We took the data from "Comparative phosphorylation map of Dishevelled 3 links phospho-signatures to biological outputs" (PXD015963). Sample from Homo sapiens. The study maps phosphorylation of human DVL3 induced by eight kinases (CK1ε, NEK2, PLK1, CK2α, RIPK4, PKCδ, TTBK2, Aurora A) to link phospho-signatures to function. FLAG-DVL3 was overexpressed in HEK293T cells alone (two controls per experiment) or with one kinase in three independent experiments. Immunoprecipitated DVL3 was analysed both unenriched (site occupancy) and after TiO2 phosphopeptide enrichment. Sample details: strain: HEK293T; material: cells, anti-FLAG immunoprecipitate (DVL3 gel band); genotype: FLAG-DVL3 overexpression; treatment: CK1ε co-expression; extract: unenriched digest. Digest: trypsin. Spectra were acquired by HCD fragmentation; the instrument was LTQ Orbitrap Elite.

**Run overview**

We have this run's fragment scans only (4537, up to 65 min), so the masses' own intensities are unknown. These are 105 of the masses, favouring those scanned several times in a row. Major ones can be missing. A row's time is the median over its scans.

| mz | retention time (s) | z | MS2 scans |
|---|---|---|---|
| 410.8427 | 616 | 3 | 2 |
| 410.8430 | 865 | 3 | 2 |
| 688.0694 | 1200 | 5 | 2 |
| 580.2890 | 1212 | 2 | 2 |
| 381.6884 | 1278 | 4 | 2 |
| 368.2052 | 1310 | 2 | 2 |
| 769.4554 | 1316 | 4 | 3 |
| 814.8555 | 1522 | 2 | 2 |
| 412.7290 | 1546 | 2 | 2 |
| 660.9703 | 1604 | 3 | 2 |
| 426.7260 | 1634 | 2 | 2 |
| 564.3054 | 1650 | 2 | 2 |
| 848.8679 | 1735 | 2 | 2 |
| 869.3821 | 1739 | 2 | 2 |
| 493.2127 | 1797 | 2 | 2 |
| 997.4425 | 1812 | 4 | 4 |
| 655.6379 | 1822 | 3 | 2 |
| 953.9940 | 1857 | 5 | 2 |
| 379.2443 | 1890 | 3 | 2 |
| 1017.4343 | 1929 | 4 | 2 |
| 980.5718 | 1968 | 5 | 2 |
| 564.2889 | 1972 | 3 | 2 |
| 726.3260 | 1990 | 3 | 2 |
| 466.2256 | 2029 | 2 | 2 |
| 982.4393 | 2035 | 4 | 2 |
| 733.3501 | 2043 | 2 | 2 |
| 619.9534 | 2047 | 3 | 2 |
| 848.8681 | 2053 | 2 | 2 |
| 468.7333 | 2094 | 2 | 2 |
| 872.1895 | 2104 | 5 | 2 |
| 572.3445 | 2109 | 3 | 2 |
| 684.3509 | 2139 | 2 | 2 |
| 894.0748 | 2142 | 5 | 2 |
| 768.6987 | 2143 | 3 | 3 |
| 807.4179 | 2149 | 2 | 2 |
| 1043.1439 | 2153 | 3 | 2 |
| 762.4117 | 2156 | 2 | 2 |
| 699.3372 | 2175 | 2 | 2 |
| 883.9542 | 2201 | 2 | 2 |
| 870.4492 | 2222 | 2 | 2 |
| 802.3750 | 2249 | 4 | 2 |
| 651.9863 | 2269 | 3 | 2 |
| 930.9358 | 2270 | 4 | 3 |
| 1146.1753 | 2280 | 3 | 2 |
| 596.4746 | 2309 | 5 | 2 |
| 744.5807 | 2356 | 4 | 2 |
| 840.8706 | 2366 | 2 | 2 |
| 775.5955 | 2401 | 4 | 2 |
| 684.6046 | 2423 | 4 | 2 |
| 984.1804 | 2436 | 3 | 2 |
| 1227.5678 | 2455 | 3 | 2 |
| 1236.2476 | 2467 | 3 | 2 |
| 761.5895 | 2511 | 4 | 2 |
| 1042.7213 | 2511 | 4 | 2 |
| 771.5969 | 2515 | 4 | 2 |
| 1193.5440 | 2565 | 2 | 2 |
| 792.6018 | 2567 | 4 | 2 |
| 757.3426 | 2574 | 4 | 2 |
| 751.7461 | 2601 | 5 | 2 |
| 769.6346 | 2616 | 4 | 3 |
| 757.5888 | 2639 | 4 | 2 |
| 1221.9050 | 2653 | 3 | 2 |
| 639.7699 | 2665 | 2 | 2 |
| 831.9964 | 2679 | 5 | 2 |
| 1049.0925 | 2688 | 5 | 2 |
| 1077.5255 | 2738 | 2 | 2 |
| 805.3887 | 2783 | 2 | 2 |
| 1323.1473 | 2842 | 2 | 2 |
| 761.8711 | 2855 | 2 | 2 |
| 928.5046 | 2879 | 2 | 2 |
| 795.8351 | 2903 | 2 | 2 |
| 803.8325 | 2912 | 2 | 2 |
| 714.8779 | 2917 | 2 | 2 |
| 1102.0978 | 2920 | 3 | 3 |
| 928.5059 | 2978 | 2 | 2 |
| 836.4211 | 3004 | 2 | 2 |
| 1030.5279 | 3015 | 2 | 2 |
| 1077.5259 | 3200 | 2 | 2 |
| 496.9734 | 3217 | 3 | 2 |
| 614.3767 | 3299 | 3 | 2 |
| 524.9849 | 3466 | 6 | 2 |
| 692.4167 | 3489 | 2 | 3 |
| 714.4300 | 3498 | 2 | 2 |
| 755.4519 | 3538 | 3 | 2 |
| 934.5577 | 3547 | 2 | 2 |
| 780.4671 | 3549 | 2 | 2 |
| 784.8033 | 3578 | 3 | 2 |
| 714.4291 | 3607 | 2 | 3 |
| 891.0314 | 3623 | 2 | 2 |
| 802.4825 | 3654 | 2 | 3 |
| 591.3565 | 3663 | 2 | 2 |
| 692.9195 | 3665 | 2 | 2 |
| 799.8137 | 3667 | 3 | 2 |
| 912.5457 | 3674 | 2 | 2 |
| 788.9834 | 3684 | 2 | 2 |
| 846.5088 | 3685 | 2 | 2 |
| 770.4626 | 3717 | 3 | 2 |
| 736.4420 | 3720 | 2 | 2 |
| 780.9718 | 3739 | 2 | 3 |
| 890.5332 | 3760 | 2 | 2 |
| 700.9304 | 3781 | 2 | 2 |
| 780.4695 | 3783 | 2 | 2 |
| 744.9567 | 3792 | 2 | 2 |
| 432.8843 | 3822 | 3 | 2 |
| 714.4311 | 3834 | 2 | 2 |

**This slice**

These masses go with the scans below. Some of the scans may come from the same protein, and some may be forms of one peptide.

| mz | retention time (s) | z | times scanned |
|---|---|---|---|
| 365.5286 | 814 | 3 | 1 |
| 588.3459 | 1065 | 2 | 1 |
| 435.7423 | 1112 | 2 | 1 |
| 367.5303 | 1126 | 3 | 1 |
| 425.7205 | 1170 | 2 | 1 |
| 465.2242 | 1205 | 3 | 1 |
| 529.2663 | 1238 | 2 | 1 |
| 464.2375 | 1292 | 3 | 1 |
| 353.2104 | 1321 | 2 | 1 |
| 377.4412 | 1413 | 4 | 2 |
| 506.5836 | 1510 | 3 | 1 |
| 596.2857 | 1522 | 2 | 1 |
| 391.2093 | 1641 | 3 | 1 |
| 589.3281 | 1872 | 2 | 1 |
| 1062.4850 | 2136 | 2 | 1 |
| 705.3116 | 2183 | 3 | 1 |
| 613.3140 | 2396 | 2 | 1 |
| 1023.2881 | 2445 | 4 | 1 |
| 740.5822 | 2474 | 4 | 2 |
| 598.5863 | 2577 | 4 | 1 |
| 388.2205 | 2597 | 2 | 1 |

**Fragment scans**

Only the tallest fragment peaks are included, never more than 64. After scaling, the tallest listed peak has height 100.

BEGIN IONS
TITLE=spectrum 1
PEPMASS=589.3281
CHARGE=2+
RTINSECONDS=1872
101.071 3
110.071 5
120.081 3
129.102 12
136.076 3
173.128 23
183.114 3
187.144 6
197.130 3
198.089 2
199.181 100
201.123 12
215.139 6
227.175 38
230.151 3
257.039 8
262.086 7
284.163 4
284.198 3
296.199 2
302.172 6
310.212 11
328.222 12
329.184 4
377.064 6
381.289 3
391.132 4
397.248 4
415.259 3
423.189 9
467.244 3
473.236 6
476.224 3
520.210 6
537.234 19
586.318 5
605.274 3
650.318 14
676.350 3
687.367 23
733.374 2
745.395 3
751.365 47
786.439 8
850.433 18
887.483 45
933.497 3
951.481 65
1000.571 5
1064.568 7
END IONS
Assigned peaks: y3 +M(+15.99)EK (423.189) | y4 +N (537.234) | y5 +L (650.318) | y6 +T (751.365) | y7 +V (850.433) | y8 +T (951.481) | y9 +I (1064.568) | b2 +II (227.175) | b3 +T (328.222) | y1-H2O (129.102) | y4-CH4SO (473.236) | y4-NH3 (520.210) | y5-CH4SO (586.318) | y6-CH4SO (687.367) | y7-CH4SO (786.439) | y8-CH4SO (887.483) | y8-H2O^2 (467.244) | y9-CH4SO (1000.571) | b3-H2O (310.212) | a2 (199.181) | int TV-CO (173.128) | int TV-H2O (183.114) | int IT-CO (187.144) | int IT-H2O (197.130) | int TV (201.123) | int IT (215.139) | int NM(+15.99) (262.086) | int TVT-H2O (284.163) | int TVT (302.172) | int TLN (329.184)
Top candidate: IITVTLNM(+15.99)EK
Confidence: 0.99
Source protein: Segment polarity protein dishevelled homolog DVL-3 (DVL3, Q92997) (or a close relative)

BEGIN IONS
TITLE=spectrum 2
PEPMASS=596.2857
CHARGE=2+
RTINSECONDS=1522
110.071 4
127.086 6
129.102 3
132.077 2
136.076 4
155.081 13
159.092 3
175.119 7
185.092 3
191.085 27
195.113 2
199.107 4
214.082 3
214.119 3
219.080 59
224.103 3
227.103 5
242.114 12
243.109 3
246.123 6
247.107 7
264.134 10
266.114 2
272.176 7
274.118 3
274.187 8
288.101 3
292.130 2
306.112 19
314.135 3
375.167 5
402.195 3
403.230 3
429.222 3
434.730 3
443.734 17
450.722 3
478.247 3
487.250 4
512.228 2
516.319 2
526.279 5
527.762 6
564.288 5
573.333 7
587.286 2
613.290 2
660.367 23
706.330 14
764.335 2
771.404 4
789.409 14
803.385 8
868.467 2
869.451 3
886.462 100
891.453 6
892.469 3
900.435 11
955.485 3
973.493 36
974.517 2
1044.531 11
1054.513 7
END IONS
Assigned peaks: y1 +R (175.119) | y2 +V (274.187) | y3 +E (403.230) | y4 +L (516.319) | y5 +G (573.333) | y6 +S (660.367) | y7 +E (789.409) | y8 +P (886.462) | y8^2 (443.734) | y9 +S (973.493) | y9^2 (487.250) | y10 +A (1044.531) | b2 +M(+15.99)A (219.080) | b3 +S (306.112) | y7-H2O (771.404) | y8-H2O^2 (434.730) | y9-H2O (955.485) | y9-H2O^2 (478.247) | b2-CH4SO (155.081) | b3-CH4SO (242.114) | b3-H2O (288.101) | a2 (191.085) | precursor-CH4SO^2 (564.288) | precursor-H2O^2 (587.286) | int SP (185.092) | int PE-CO (199.107) | int PE (227.103) | int SPE (314.135)
Top candidate: M(+15.99)ASPESGLEVR
Confidence: 0.99
Source protein: Segment polarity protein dishevelled homolog DVL-3 (DVL3, Q92997)

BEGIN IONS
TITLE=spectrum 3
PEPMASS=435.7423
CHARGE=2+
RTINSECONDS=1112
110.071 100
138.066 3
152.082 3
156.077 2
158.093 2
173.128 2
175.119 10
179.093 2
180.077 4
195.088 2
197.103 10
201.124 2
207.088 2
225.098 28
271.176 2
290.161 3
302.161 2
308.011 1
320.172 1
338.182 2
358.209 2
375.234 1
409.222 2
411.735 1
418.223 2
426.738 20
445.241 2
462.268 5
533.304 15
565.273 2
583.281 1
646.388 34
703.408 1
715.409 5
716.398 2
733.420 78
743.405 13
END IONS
Assigned peaks: y1 +R (175.119) | y3 +SL (375.234) | y4 +S (462.268) | y5 +A (533.304) | y6 +L (646.388) | y7 +S (733.420) | b2 +HS (225.098) | b3 +L (338.182) | b4 +A (409.222) | b6 +SS (583.281) | y1-NH3 (158.093) | y2-NH3 (271.176) | y3-NH3 (358.209) | y4-NH3 (445.241) | y7-H2O (715.409) | y7-NH3 (716.398) | b2-H2O (207.088) | b3-H2O (320.172) | b6-H2O (565.273) | a2 (197.103) | precursor-H2O^2 (426.738) | int SL-CO (173.128) | int SL (201.124) | Imm-H (110.071)
Top candidate: HSLASSLR
Confidence: 0.99
Source protein: Segment polarity protein dishevelled homolog DVL-3 (DVL3, Q92997)

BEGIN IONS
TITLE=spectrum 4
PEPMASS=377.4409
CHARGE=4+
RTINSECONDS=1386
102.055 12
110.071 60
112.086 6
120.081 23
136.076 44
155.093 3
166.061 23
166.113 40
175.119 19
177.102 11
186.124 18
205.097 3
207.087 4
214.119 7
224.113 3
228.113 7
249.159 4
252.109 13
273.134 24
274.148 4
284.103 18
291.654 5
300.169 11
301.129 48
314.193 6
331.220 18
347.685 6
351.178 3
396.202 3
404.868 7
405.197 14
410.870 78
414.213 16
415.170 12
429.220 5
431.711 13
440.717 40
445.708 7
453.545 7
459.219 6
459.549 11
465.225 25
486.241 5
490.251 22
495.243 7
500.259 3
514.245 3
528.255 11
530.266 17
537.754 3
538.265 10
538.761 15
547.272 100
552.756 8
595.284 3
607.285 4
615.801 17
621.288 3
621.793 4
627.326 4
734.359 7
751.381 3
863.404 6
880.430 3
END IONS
Assigned peaks: y1 +R (175.119) | y2 +R (331.220) | y2^2 (166.113) | y4^2 +TD (274.148) | y5^2 +F (347.685) | y6 +G (751.381) | y7 +E (880.430) | y7^2 (440.717) | y8^2 +V (490.251) | y9^2 +N (547.272) | y10^2 +H (615.801) | y10^3 (410.870) | y11^3 +Y (465.225) | b3 +LYH (414.213) | b4 +N (528.255) | b5 +V (627.326) | y2-NH3 (314.193) | y3-NH3 (429.220) | y4-NH3 (530.266) | y6-NH3 (734.359) | y7-NH3 (863.404) | y7-H2O^2 (431.711) | y9-H2O^2 (538.265) | y9-NH3^2 (538.761) | y10-NH3^2 (607.285) | b3-H2O (396.202) | a2 (249.159) | a4 (500.259) | int GF-CO (177.102) | int NV-CO (186.124) | int GF (205.097) | int NV (214.119) | int HN-CO (224.113) | int HN (252.109) | int YH-CO (273.134) | int YH (301.129) | int HNV (351.178) | int YHN (415.170) | Imm-E (102.055) | Imm-H (110.071) | Imm-R-NH3 (112.086) | Imm-F (120.081) | Imm-Y (136.076)
Top candidate: LYHNVEGFTDRR
Confidence: 0.99
Source protein: Segment polarity protein dishevelled homolog DVL-3 (DVL3, Q92997)

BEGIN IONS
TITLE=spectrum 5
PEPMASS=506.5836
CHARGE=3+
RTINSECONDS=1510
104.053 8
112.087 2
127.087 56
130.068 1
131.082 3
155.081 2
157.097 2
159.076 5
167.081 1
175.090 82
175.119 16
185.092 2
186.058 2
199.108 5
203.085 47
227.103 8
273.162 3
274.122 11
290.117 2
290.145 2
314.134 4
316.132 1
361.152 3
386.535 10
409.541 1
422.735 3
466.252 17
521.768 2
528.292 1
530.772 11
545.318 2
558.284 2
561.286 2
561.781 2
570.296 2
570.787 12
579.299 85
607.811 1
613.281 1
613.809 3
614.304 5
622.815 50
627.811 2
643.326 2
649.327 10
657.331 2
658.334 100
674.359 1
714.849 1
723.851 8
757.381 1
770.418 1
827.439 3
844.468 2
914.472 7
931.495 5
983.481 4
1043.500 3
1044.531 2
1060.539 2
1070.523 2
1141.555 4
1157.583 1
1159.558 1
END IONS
Assigned peaks: y1 +R (175.119) | y2 +D (290.145) | y4 +VR (545.318) | y4^2 (273.162) | y5 +E (674.359) | y7 +GL (844.468) | y7^2 (422.735) | y8 +S (931.495) | y8^2 (466.252) | y9 +E (1060.539) | y9^2 (530.772) | y10 +P (1157.583) | y10^2 (579.299) | y11^2 +S (622.815) | y12^2 +A (658.334) | y13^2 +M (723.851) | b2 +AM (203.085) | b3 +A (274.122) | b4 +S (361.152) | y4-NH3 (528.292) | y5-NH3 (657.331) | y6-NH3 (770.418) | y7-NH3 (827.439) | y8-NH3 (914.472) | y9-H2O^2 (521.768) | y10-H2O^2 (570.296) | y10-NH3^2 (570.787) | y11-H2O^2 (613.809) | y11-NH3^2 (614.304) | y12-H2O^2 (649.327) | y13-H2O^2 (714.849) | a2 (175.090) | int AS-CO (131.082) | int SP-CO (157.097) | int AS (159.076) | int SP-H2O (167.081) | int SP (185.092) | int PE-CO (199.108) | int PE (227.103) | int MAS (290.117) | int SPE (314.134) | int PESGLE (613.281) | Imm-M (104.053) | Imm-R-NH3 (112.087)
Top candidate: AMASPESGLEVRDR
Confidence: 0.99
Source protein: Segment polarity protein dishevelled homolog DVL-3 (DVL3, Q92997)

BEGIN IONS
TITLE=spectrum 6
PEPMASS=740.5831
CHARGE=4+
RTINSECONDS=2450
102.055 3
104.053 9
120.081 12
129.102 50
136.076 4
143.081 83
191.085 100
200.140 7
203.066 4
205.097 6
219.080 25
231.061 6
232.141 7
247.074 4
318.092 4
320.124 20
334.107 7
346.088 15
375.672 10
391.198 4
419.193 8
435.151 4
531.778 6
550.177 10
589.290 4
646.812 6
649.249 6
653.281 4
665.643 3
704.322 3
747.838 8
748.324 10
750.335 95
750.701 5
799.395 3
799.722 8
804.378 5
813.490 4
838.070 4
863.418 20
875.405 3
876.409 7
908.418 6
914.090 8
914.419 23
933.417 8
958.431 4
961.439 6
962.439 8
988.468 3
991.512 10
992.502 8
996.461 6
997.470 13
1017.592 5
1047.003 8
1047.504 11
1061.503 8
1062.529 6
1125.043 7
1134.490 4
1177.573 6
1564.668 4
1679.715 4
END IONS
Assigned peaks: y2 +GR (232.141) | y5 +C(+57.02)FN (653.281) | y6 +P (750.335) | y6^2 (375.672) | y7 +L (863.418) | y8 +K (991.512) | y9^2 +A (531.778) | y10 +N(+0.98) (1177.573) | y10^2 (589.290) | y11^2 +D (646.812) | y12^2 +D (704.322) | y13^2 +S (747.838) | y14^2 +I (804.378) | y16^2 +EE (933.417) | y17^2 +K (997.470) | y18^2 +V (1047.003) | y20^2 +GV (1125.043) | y21^3 +F (799.395) | y24^3 +DDD (914.419) | b2 +SM (219.080) | b3 +D (334.107) | y17-H2O^2 (988.468) | a2 (191.085) | int AK (200.140) | int SD (203.066) | int FG (205.097) | int DD (231.061) | int MD (247.074) | int SDD (318.092) | int DFG (320.124) | int DDD (346.088) | int DFGV (419.193) | int DDFG (435.151) | Imm-E (102.055) | Imm-M (104.053) | Imm-F (120.081) | y21^3 iso1 (799.722) | y18^2 iso1 (1047.504)
Top candidate: SMDDDFGVVKEEISDDN(+0.98)AKLPC(+57.02)FNGR
Confidence: 0.99
Source protein: Segment polarity protein dishevelled homolog DVL-3 (DVL3, Q92997)

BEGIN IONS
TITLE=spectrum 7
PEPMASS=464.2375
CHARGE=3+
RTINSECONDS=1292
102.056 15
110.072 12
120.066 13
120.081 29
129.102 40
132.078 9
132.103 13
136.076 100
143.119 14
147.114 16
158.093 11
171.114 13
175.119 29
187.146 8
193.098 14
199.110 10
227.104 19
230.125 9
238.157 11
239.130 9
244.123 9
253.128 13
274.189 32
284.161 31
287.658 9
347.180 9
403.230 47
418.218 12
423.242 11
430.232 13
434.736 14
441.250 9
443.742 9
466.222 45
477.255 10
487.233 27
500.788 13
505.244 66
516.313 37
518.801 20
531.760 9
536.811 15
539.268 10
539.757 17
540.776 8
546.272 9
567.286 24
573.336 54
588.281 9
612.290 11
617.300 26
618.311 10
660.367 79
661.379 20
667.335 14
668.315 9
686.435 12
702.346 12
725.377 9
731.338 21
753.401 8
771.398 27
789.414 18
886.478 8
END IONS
Relative to scan 2, the neutral mass is about 199.13 Da heavier. The peaks in common include scan 2's y2, y3, y4, y5, y6, y7, y8 and y8^2. Shifted by that mass: that scan's b2 to 418.218 (b4 here), b3 to 505.244 (b5 here).
Assigned peaks: y1 +R (175.119) | y2 +V (274.189) | y3 +E (403.230) | y4 +L (516.313) | y5 +G (573.336) | y6 +S (660.367) | y7 +E (789.414) | y8 +P (886.478) | y8^2 (443.742) | b3 +KAM(+15.99) (347.180) | b4 +A (418.218) | b5 +S (505.244) | b5^2 (253.128) | b7 +PE (731.338) | y1-NH3 (158.093) | y7-H2O (771.398) | y8-H2O^2 (434.736) | b5-CH4SO (441.250) | b5-H2O (487.233) | b5-H2O^2 (244.123) | int GL-CO (143.119) | int GL (171.114) | int PE-CO (199.110) | int PE (227.104) | Imm-E (102.056)
Top candidate: KAM(+15.99)ASPESGLEVR
Confidence: 0.99
Source protein: Segment polarity protein dishevelled homolog DVL-3 (DVL3, Q92997)

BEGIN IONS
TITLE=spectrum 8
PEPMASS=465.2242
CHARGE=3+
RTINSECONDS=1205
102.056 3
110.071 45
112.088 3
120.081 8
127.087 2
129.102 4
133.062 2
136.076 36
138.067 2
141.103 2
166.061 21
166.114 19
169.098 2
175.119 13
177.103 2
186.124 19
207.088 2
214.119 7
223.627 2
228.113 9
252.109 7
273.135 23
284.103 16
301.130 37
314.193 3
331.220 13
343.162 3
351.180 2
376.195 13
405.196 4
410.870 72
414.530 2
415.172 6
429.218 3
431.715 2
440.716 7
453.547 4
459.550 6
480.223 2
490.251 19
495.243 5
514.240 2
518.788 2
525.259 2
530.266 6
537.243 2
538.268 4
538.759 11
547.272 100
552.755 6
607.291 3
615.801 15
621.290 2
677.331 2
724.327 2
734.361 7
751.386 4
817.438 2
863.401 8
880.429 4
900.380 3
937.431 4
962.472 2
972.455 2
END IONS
Compared with scan 4, the neutral mass is about 113.08 Da lighter. Shared peaks include scan 4's y2^2, y6, y7, y7^2, y8^2, y9^2, y10^2 and y10^3. Moved by the same mass: scan 4's b3 to 301.130 (b2 here), b4 to 415.172 (b3 here), b5 to 514.240 (b4 here).
Assigned peaks: y1 +R (175.119) | y2 +R (331.220) | y2^2 (166.114) | y3^2 +D (223.627) | y6 +GFT (751.386) | y6^2 (376.195) | y7 +E (880.429) | y7^2 (440.716) | y8^2 +V (490.251) | y9^2 +N (547.272) | y10^2 +H (615.801) | y10^3 (410.870) | b2 +YH (301.130) | b3 +N (415.172) | b4 +V (514.240) | y2-NH3 (314.193) | y3-NH3 (429.218) | y4-NH3 (530.266) | y5-NH3 (677.331) | y6-NH3 (734.361) | y7-NH3 (863.401) | y7-H2O^2 (431.715) | y8-NH3 (962.472) | y9-H2O^2 (538.268) | y9-NH3^2 (538.759) | y10-NH3^2 (607.291) | a2 (273.135) | precursor-NH3^3 (459.550) | int NV-CO (186.124) | int NV (214.119) | int HN (252.109) | int NVE (343.162) | int HNV (351.180) | int HNVE (480.223) | Imm-E (102.056) | Imm-H (110.071) | Imm-R-NH3 (112.088) | Imm-F (120.081) | Imm-Y (136.076)
Top candidate: YHNVEGFTDRR
Confidence: 0.99
Source protein: Segment polarity protein dishevelled homolog DVL-3 (DVL3, Q92997)

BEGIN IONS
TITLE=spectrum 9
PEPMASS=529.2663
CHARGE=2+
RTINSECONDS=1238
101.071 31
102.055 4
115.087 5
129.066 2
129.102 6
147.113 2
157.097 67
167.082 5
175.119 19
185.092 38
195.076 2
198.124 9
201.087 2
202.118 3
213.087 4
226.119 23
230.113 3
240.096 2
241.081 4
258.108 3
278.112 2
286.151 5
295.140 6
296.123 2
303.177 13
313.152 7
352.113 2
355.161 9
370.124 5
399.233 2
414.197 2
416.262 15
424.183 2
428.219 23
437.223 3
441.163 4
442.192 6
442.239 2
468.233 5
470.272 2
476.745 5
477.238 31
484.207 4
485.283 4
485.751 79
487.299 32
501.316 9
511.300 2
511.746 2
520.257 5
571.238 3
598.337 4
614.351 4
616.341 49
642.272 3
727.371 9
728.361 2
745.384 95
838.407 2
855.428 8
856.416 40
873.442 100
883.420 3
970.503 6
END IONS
Assigned peaks: y1 +R (175.119) | y2 +Q (303.177) | y3 +L (416.262) | y4 +A (487.299) | y5 +E (616.341) | y6 +E (745.384) | y7 +Q (873.442) | y7^2 (437.223) | y8 +P (970.503) | y8^2 (485.751) | b2 +SP (185.092) | b3 +Q (313.152) | b4 +E (442.192) | b5 +E (571.238) | b6 +A (642.272) | b8 +LQ (883.420) | y2-NH3 (286.151) | y3-NH3 (399.233) | y4-NH3 (470.272) | y6-H2O (727.371) | y6-NH3 (728.361) | y7-H2O (855.428) | y7-NH3 (856.416) | y7-H2O^2 (428.219) | y8-H2O^2 (476.745) | y8-NH3^2 (477.238) | b2-H2O (167.082) | b3-H2O (295.140) | b3-NH3 (296.123) | b4-H2O (424.183) | a2 (157.097) | a4 (414.197) | precursor-H2O^2 (520.257) | int PQ-CO (198.124) | int EA (201.087) | int PQ (226.119) | int QE-CO (230.113) | int QE-H2O (240.096) | int QE (258.108) | int PQE (355.161) | int PQEE (484.207) | Imm-Q (101.071) | Imm-E (102.055)
Top candidate: SPQEEALQR
Confidence: 0.99
Source protein: Rho guanine nucleotide exchange factor 2 (ARHGEF2, Q92974)

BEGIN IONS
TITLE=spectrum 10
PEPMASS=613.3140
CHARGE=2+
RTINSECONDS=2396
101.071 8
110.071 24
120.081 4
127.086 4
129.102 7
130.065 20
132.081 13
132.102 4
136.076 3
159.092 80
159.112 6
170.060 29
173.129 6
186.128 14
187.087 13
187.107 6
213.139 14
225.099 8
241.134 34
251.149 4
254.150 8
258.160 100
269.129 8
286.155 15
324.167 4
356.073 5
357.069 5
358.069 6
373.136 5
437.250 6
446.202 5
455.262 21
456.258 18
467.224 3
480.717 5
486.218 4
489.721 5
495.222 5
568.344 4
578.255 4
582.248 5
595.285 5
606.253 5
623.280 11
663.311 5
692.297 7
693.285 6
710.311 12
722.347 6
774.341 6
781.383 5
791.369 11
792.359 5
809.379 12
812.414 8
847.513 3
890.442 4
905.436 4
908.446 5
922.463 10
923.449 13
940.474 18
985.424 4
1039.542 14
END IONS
Assigned peaks: y1 +L (132.102) | y4 +HSV (455.262) | y5 +L (568.344) | y7 +DE (812.414) | y8 +Q (940.474) | y9 +V (1039.542) | b2 +WV (286.155) | y4-H2O (437.250) | y8-H2O (922.463) | y8-NH3 (923.449) | b7-NH3^2 (446.202) | b8-NH3^2 (489.721) | a2 (258.160) | int SV-CO (159.112) | int SV (187.107) | int HS (225.099) | int LH (251.149) | int HSV (324.167) | int QDE (373.136) | int ELHS (467.224) | int QDEL (486.218) | int DELH (495.222) | Imm-Q (101.071) | Imm-H (110.071) | Imm-W (159.092)
Top candidate: WVQDELHSVL
Confidence: 0.99
Source protein: Pre-mRNA-splicing factor ATP-dependent RNA helicase DHX16 (DHX16, O60231)

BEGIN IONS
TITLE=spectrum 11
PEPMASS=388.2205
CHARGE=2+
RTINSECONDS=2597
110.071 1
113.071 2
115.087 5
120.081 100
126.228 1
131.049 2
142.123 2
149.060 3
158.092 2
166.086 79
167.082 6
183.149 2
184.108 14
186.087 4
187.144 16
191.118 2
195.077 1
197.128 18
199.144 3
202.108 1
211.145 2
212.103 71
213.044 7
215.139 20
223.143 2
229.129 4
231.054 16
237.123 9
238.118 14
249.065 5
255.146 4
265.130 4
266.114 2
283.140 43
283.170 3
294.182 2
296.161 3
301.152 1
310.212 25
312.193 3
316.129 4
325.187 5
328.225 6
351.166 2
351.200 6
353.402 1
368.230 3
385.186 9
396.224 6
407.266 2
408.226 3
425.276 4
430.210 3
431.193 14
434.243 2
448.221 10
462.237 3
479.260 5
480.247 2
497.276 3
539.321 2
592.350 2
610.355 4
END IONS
Assigned peaks: y1 +F (166.086) | y2 +A (237.123) | y3 +N (351.166) | y4 +P (448.221) | b2 +IT (215.139) | b3 +I (328.225) | b4 +P (425.276) | b5 +N (539.321) | b6 +A (610.355) | y4-H2O (430.210) | y4-NH3 (431.193) | b2-H2O (197.128) | b3-H2O (310.212) | b4-H2O (407.266) | b6-H2O (592.350) | a2 (187.144) | int NA-CO (158.092) | int IP-CO (183.149) | int PN-CO (184.108) | int NA (186.087) | int IP (211.145) | int PN (212.103) | int PNA (283.140) | int TIP-H2O (294.182) | int TIP (312.193) | int IPN (325.187) | int IPNA (396.224) | Imm-F (120.081)
Top candidate: ITIPNAF
Confidence: 0.95
Source protein: Segment polarity protein dishevelled homolog DVL-3 (DVL3, Q92997) (or a close relative)

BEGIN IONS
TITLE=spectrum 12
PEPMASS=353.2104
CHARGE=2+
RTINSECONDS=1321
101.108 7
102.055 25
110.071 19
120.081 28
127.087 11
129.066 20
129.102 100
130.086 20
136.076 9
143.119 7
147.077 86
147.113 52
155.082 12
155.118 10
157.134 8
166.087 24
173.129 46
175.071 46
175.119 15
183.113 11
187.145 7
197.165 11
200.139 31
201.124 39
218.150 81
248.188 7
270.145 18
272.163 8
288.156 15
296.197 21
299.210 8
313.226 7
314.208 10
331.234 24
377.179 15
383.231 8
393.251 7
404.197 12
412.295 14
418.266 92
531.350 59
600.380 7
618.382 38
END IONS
Assigned peaks: y1 +K (147.113) | y2 +A (218.150) | y3 +L (331.234) | y4 +S (418.266) | y5 +L (531.350) | y6 +S (618.382) | b2 +SS (175.071) | b3 +L (288.156) | y1-H2O (129.102) | y1-NH3 (130.086) | y2-H2O (200.139) | y2-NH3 (201.124) | y3-H2O (313.226) | y3-NH3 (314.208) | b3-H2O (270.145) | a2 (147.077) | int SLA (272.163) | Imm-K (101.108)
Top candidate: SSLSLAK
Confidence: 0.99
Source protein: Rho guanine nucleotide exchange factor 2 (ARHGEF2, Q92974)

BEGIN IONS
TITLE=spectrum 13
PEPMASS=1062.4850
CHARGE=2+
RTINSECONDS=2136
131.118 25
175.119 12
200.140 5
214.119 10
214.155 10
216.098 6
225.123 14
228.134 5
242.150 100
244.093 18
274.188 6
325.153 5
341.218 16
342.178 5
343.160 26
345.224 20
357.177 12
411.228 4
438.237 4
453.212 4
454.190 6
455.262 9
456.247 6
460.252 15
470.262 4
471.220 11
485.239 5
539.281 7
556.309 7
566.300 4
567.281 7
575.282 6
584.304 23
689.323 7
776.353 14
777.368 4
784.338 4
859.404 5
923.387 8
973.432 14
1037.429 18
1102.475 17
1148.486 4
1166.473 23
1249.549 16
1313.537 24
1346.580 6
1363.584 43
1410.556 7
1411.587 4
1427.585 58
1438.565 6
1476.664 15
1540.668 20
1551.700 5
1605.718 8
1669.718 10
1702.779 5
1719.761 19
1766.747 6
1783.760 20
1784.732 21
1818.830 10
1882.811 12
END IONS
Assigned peaks: y1 +R (175.119) | y2 +V (274.188) | y3 +A (345.224) | y4 +D (460.252) | y5 +D (575.282) | y6 +N (689.323) | y7 +S (776.353) | y8 +M(+15.99) (923.387) | y9 +N (1037.429) | y10 +E (1166.473) | y11 +F (1313.537) | y12 +N (1427.585) | y13 +I (1540.668) | y14 +E (1669.718) | y15 +N (1783.760) | y16 +V (1882.811) | b2 +LQ (242.150) | b3 +V (341.218) | b4 +N (455.262) | b5 +E (584.304) | y9-CH4SO (973.432) | y10-CH4SO (1102.475) | y11-CH4SO (1249.549) | y12-CH4SO (1363.584) | y12-NH3 (1410.556) | y13-CH4SO (1476.664) | y14-CH4SO (1605.718) | y15-CH4SO (1719.761) | y16-CH4SO (1818.830) | b2-NH3 (225.123) | b4-NH3 (438.237) | b5-NH3 (567.281) | a2 (214.155) | a5 (556.309) | int QV-CO (200.140) | int VN (214.119) | int NE-CO (216.098) | int QV (228.134) | int NE (244.093) | int VNE-H2O (325.153) | int QVN (342.178) | int VNE (343.160) | int NEI (357.177) | int VNEI (456.247) | int QVNE (471.220)
Top candidate: LQVNEINFENM(+15.99)SNDDAVR
Confidence: 0.99
Source protein: Segment polarity protein dishevelled homolog DVL-3 (DVL3, Q92997)

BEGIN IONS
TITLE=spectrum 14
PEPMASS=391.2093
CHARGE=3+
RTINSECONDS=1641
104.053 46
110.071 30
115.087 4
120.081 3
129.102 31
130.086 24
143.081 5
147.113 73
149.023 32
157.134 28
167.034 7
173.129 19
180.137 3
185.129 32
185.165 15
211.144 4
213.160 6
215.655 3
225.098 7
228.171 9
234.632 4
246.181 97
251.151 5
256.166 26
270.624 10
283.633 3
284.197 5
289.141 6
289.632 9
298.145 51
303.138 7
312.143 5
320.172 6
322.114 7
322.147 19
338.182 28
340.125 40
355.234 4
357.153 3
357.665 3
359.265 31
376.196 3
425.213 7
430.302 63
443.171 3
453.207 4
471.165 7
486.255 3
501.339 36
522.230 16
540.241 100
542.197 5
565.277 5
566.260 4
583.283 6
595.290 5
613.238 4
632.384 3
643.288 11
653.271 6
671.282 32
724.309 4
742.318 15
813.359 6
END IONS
Assigned peaks: y1 +K (147.113) | y2 +V (246.181) | y3 +I (359.265) | y3^2 (180.137) | y4 +A (430.302) | y4^2 (215.655) | y5 +A (501.339) | y6 +M (632.384) | y9^2 +HSD (486.255) | b3 +SIH (338.182) | b4 +S (425.213) | b5 +D (540.241) | b5^2 (270.624) | b6 +M (671.282) | b7 +A (742.318) | b8 +A (813.359) | y1-H2O (129.102) | y1-NH3 (130.086) | y2-H2O (228.171) | b3-H2O (320.172) | b5-H2O (522.230) | b6-H2O (653.271) | b7-H2O (724.309) | a2 (173.129) | a6 (643.288) | int AA-CO (115.087) | int AA (143.081) | int AI-CO (157.134) | int AI (185.129) | int IV-CO (185.165) | int IV (213.160) | int HS (225.098) | int IH (251.151) | int AAI (256.166) | int AIV (284.197) | int HSD-H2O (322.114) | int HSD (340.125) | int AAIV (355.234) | int IHSD (453.207) | int HSDM (471.165) | Imm-M (104.053) | Imm-H (110.071)
Top candidate: SIHSDMAAIVK
Confidence: 0.99
Source protein: Segment polarity protein dishevelled homolog DVL-3 (DVL3, Q92997)

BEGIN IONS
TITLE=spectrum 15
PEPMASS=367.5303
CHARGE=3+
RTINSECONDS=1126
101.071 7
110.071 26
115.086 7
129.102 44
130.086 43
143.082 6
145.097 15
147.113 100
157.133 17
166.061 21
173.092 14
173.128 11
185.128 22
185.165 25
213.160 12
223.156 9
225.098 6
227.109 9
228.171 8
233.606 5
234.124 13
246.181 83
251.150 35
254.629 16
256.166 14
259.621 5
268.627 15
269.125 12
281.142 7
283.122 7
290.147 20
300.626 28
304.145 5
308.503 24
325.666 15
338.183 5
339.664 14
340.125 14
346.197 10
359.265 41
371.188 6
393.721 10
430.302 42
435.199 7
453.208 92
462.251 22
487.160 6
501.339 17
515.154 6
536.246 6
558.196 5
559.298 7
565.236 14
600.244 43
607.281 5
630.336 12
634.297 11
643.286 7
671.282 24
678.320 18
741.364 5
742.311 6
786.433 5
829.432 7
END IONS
Relative to scan 14, the neutral mass is about 71.04 Da lighter. The peaks in common include that scan's y1, y2, y3, y4 and y5. Moved by the same mass: scan 14's b6 to 600.244 (b5 here), b7 to 671.282 (b6 here), b8 to 742.311 (b7 here).
Assigned peaks: y1 +K (147.113) | y2 +V (246.181) | y3 +I (359.265) | y4 +A (430.302) | y5 +A (501.339) | b2 +IH (251.150) | b3 +S (338.183) | b4 +D (453.208) | b4^2 (227.109) | b5 +M(+15.99) (600.244) | b5^2 (300.626) | b6 +A (671.282) | b7 +A (742.311) | y1-H2O (129.102) | y1-NH3 (130.086) | y2-H2O (228.171) | y8-CH4SO (786.433) | b4-H2O (435.199) | b5-CH4SO (536.246) | b6-CH4SO (607.281) | b7-CH4SO (678.320) | a2 (223.156) | a6 (643.286) | precursor-CH4SO^3 (346.197) | int AA-CO (115.086) | int AA (143.082) | int AI-CO (157.133) | int AI (185.128) | int IV-CO (185.165) | int IV (213.160) | int HS (225.098) | int AAI (256.166) | int HSD (340.125) | int HSDM(+15.99) (487.160) | Imm-H (110.071)
Top candidate: IHSDM(+15.99)AAIVK
Confidence: 0.99
Source protein: Segment polarity protein dishevelled homolog DVL-3 (DVL3, Q92997)

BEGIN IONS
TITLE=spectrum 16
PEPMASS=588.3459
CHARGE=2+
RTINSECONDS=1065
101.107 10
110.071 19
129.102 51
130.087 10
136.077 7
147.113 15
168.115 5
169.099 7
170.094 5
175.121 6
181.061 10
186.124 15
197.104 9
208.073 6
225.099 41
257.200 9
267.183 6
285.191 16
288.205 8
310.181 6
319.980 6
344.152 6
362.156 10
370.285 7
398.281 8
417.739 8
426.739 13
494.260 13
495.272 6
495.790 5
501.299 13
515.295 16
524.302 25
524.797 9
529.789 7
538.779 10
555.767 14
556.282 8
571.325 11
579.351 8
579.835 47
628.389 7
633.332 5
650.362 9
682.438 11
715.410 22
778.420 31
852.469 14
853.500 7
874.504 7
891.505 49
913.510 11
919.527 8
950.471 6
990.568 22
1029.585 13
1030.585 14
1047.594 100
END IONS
Assigned peaks: y1 +K (147.113) | y4 +PSY (494.260) | y5 +R (650.362) | y6 +Q (778.420) | y7 +L (891.505) | y8 +V (990.568) | y8^2 (495.790) | y9 +G (1047.594) | y9^2 (524.302) | b2 +KG (186.124) | b3 +V (285.191) | b4 +L (398.281) | b6 +QR (682.438) | b9 +PSY (1029.585) | b9^2 (515.295) | y1-H2O (129.102) | y1-NH3 (130.087) | y5-NH3 (633.332) | b2-H2O (168.115) | b2-NH3 (169.099) | b3-H2O (267.183) | a1 (101.107) | a3 (257.200) | precursor-NH3^2 (579.835) | Imm-Y (136.077) | b9 iso1 (1030.585)
Top candidate: KGVLQRPSYK
Confidence: 0.99
Source protein: Segment polarity protein dishevelled homolog DVL-3 (DVL3, Q92997)

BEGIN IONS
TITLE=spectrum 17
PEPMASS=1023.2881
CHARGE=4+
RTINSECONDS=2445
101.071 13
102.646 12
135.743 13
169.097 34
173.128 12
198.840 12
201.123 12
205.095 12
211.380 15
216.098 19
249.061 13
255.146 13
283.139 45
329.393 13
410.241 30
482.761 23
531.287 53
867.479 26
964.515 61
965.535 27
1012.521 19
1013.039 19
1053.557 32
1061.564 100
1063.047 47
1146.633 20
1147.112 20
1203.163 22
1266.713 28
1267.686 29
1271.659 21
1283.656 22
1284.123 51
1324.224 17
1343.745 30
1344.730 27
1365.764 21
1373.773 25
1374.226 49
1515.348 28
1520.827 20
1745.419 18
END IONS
Assigned peaks: y9 (964.515) | y9^2 (482.761) | y10 +P (1061.564) | y10^2 (531.287) | b13 (1520.827) | b18^2 (1012.521) | y33-H2O^2 (1745.419) | int PAN (283.139) | int PALQ (410.241) | Imm-Q (101.071)
Top candidate: IRKPSLLYEGFESPTM(+15.99)ASVPALQLTPANPPPPEVSNPK via the M+1 peak
Confidence: 0.55
Runners-up: another sequence or form (0.45)
Source protein: Bromodomain-containing protein 2 (BRD2, P25440), if the peptide is right

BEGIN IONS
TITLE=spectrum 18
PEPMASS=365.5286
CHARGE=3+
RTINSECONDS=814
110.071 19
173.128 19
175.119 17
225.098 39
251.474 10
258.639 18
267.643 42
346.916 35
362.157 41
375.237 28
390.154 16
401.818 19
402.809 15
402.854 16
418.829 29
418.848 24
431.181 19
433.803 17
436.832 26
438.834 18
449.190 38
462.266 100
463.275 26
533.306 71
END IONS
Relative to scan 3, this peptide measures about 224.09 Da heavier. The peaks in common include scan 3's y1, y3, y4 and y5. Shifted by that mass: that scan's b2 to 449.190 (b4 here).
Assigned peaks: y1 +R (175.119) | y3 +SL (375.237) | y4 +S (462.266) | y5 +A (533.306) | b2 +SH (225.098) | b3 +H (362.157) | b4 +S (449.190) | b4-H2O (431.181) | Imm-H (110.071)
Top candidate: SHHSLASSLR
Confidence: 0.99
Source protein: Segment polarity protein dishevelled homolog DVL-3 (DVL3, Q92997)

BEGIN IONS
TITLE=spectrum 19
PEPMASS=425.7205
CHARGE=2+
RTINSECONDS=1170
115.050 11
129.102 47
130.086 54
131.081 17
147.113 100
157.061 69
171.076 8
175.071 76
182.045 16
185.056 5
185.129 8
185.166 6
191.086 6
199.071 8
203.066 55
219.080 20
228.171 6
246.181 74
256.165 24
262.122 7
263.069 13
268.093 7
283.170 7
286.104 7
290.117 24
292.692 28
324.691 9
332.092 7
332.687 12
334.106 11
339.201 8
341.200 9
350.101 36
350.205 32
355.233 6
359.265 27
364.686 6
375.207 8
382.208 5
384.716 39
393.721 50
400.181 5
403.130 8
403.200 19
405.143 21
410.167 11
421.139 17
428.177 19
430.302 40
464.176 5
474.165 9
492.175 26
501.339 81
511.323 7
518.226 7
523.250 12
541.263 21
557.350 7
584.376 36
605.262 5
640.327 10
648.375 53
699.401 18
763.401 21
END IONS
Relative to scan 15, this peptide measures about 250.14 Da lighter. Recurring here: that scan's y1, y2, y3, y4 and y5. Shifted by that mass: that scan's b4 to 203.066 (b2 here), b5 to 350.101 (b3 here), b6 to 421.139 (b4 here), b7 to 492.175 (b5 here).
Assigned peaks: y1 +K (147.113) | y2 +V (246.181) | y3 +I (359.265) | y4 +A (430.302) | y5 +A (501.339) | y6 +M(+15.99) (648.375) | y6^2 (324.691) | y7 +D (763.401) | y7^2 (382.208) | b2 +SD (203.066) | b3 +M(+15.99) (350.101) | b4 +A (421.139) | b5 +A (492.175) | b6 +I (605.262) | y1-H2O (129.102) | y1-NH3 (130.086) | y2-H2O (228.171) | y6-CH4SO (584.376) | y6-CH4SO^2 (292.692) | y7-CH4SO (699.401) | y7-CH4SO^2 (350.205) | b2-H2O (185.056) | b3-CH4SO (286.104) | b3-H2O (332.092) | b4-H2O (403.130) | b5-CH4SO (428.177) | b5-H2O (474.165) | b6-CH4SO (541.263) | b7-CH4SO (640.327) | a2 (175.071) | precursor-CH4SO^2 (393.721) | int AI (185.129) | int M(+15.99)A-CO (191.086) | int M(+15.99)A (219.080) | int AAI (256.165) | int DM(+15.99) (263.069) | int M(+15.99)AA (290.117) | int DM(+15.99)A (334.106) | int AAIV (355.233) | int M(+15.99)AAI (403.200) | int DM(+15.99)AA (405.143)
Top candidate: SDM(+15.99)AAIVK
Confidence: 0.99
Source protein: Segment polarity protein dishevelled homolog DVL-3 (DVL3, Q92997)

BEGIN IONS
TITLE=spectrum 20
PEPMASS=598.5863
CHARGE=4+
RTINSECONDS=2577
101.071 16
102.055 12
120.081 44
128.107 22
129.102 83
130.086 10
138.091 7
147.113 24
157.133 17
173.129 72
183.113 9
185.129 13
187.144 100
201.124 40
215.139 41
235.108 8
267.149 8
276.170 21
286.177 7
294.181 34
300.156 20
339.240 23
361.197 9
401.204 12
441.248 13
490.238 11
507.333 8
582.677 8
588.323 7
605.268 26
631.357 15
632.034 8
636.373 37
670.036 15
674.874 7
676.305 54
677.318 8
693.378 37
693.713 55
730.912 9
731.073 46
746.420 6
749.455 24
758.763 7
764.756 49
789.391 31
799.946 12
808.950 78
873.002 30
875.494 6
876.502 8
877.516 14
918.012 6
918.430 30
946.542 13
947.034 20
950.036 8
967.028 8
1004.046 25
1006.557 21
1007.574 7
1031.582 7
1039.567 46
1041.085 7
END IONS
Assigned peaks: y1 +K (147.113) | y2 +F (294.181) | y3 +F (441.248) | y4 +F (588.323) | y11^2 (730.912) | y13^2 +GV (808.950) | y14^2 +K (873.002) | y15^2 +F (946.542) | y15^3 (631.357) | y16^2 +D (1004.046) | y17^2 +A (1039.567) | y17^3 (693.378) | y18^3 +L (731.073) | y19^3 +T (764.756) | b2 +VT (201.124) | y1-H2O (129.102) | y1-NH3 (130.086) | y2-H2O (276.170) | y13-H2O^2 (799.946) | b2-H2O (183.113) | b17-H2O^2 (967.028) | a2 (173.129) | int LA-CO (157.133) | int LA (185.129) | int TL-CO (187.144) | int TL (215.139) | int TLA (286.177) | int LAD (300.156) | int TLAD (401.204) | Imm-Q (101.071) | Imm-F (120.081) | y17^3 iso1 (693.713)
Top candidate: VTLADFKGVLQRPSYKFFFK
Confidence: 0.99
Source protein: Segment polarity protein dishevelled homolog DVL-3 (DVL3, Q92997)

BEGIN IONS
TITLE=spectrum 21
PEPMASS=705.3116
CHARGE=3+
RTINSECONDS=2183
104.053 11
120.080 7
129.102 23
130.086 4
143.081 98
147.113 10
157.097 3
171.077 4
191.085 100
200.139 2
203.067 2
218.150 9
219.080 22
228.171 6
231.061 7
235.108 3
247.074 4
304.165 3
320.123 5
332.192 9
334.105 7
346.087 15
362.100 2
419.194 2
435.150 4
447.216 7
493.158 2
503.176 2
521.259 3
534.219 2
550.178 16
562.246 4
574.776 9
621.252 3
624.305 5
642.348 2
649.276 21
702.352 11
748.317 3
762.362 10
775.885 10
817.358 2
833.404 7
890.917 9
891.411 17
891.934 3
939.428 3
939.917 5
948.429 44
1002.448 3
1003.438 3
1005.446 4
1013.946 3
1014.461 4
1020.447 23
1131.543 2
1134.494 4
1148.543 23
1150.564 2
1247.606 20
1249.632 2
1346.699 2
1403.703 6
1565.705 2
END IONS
Relative to scan 6, this peptide measures about 845.39 Da lighter. Shared peaks include scan 6's b2 and b3. Moved by the same mass, divided by the ion's charge: scan 6's y10 to 332.192 (y3 here), y17^2 to 574.776 (y10^2 here), y18^2 to 624.305 (y11^2 here), y20^2 to 702.352 (y13^2 here).
Assigned peaks: y1 +K (147.113) | y2 +A (218.150) | y3 +N (332.192) | y4 +D (447.216) | y5 +D (562.246) | y6 +S (649.276) | y7 +I (762.362) | y8 +E (891.411) | y9 +E (1020.447) | y10 +K (1148.543) | y10^2 (574.776) | y11 +V (1247.606) | y11^2 (624.305) | y12 +V (1346.699) | y13 +G (1403.703) | y13^2 (702.352) | y14^2 +F (775.885) | y15^2 +D (833.404) | y16^2 +D (890.917) | y17^2 +D (948.429) | y18^2 +M (1013.946) | b2 +SM (219.080) | b3 +D (334.105) | y1-H2O (129.102) | y1-NH3 (130.086) | y2-H2O (200.139) | y9-H2O (1002.448) | y17-H2O^2 (939.428) | y17-NH3^2 (939.917) | y18-NH3^2 (1005.446) | a2 (191.085) | int GV (157.097) | int SD (203.067) | int VK (228.171) | int DD (231.061) | int MD (247.074) | int FGV (304.165) | int DFG (320.123) | int DDD (346.087) | int MDD (362.100) | int DFGV (419.194) | int DDFG (435.150) | int DDDF (493.158) | Imm-M (104.053) | Imm-F (120.080)
Top candidate: SMDDDFGVVKEEISDDNAK
Confidence: 0.99
Source protein: Segment polarity protein dishevelled homolog DVL-3 (DVL3, Q92997)

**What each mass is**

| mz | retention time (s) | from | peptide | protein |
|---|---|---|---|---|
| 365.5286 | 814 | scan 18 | SHHSLASSLR | DVL3 |
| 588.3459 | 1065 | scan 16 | KGVLQRPSYK | DVL3 |
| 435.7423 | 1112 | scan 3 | HSLASSLR | DVL3 |
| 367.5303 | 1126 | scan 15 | IHSDM(+15.99)AAIVK | DVL3 |
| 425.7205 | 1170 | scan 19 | SDM(+15.99)AAIVK | DVL3 |
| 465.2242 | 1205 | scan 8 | YHNVEGFTDRR | DVL3 |
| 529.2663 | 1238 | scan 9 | SPQEEALQR | ARHGEF2 |
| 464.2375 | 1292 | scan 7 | KAM(+15.99)ASPESGLEVR | DVL3 |
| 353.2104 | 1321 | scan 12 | SSLSLAK | ARHGEF2 |
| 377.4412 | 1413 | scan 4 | LYHNVEGFTDRR | DVL3 |
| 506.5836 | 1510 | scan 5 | AMASPESGLEVRDR | DVL3 |
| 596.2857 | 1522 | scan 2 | M(+15.99)ASPESGLEVR | DVL3 |
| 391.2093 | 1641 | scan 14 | SIHSDMAAIVK | DVL3 |
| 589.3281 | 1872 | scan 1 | IITVTLNM(+15.99)EK | DVL3 (or a close relative) |
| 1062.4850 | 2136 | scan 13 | LQVNEINFENM(+15.99)SNDDAVR | DVL3 |
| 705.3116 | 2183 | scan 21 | SMDDDFGVVKEEISDDNAK | DVL3 |
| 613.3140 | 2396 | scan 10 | WVQDELHSVL | DHX16 |
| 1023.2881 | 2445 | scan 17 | IRKPSLLYEGFESPTM(+15.99)ASVPALQLTPANPPPPEVSNPK via the M+1 peak (uncertain) | BRD2, if the peptide is right |
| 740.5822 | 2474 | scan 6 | SMDDDFGVVKEEISDDN(+0.98)AKLPC(+57.02)FNGR | DVL3 |
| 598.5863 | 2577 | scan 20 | VTLADFKGVLQRPSYKFFFK | DVL3 |
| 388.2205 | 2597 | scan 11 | ITIPNAF | DVL3 (or a close relative) |

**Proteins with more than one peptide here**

- Scans 1, 2, 3, 4, 5, 6, 7, 8, 11, 13, 14, 15, 16, 18, 19, 20 and 21: 17 peptides of Segment polarity protein dishevelled homolog DVL-3 (DVL3, Q92997). These scans cover residues 28-73, 247-256, 300-317, 407-431, 436-442, 451-462 and 636-645 of its 716 residues. 2 of the peptides could also come from a close relative.
- Scans 9 and 12: 2 peptides of Rho guanine nucleotide exchange factor 2 (ARHGEF2, Q92974). These scans cover residues 142-148 and 733-741 of its 986 residues.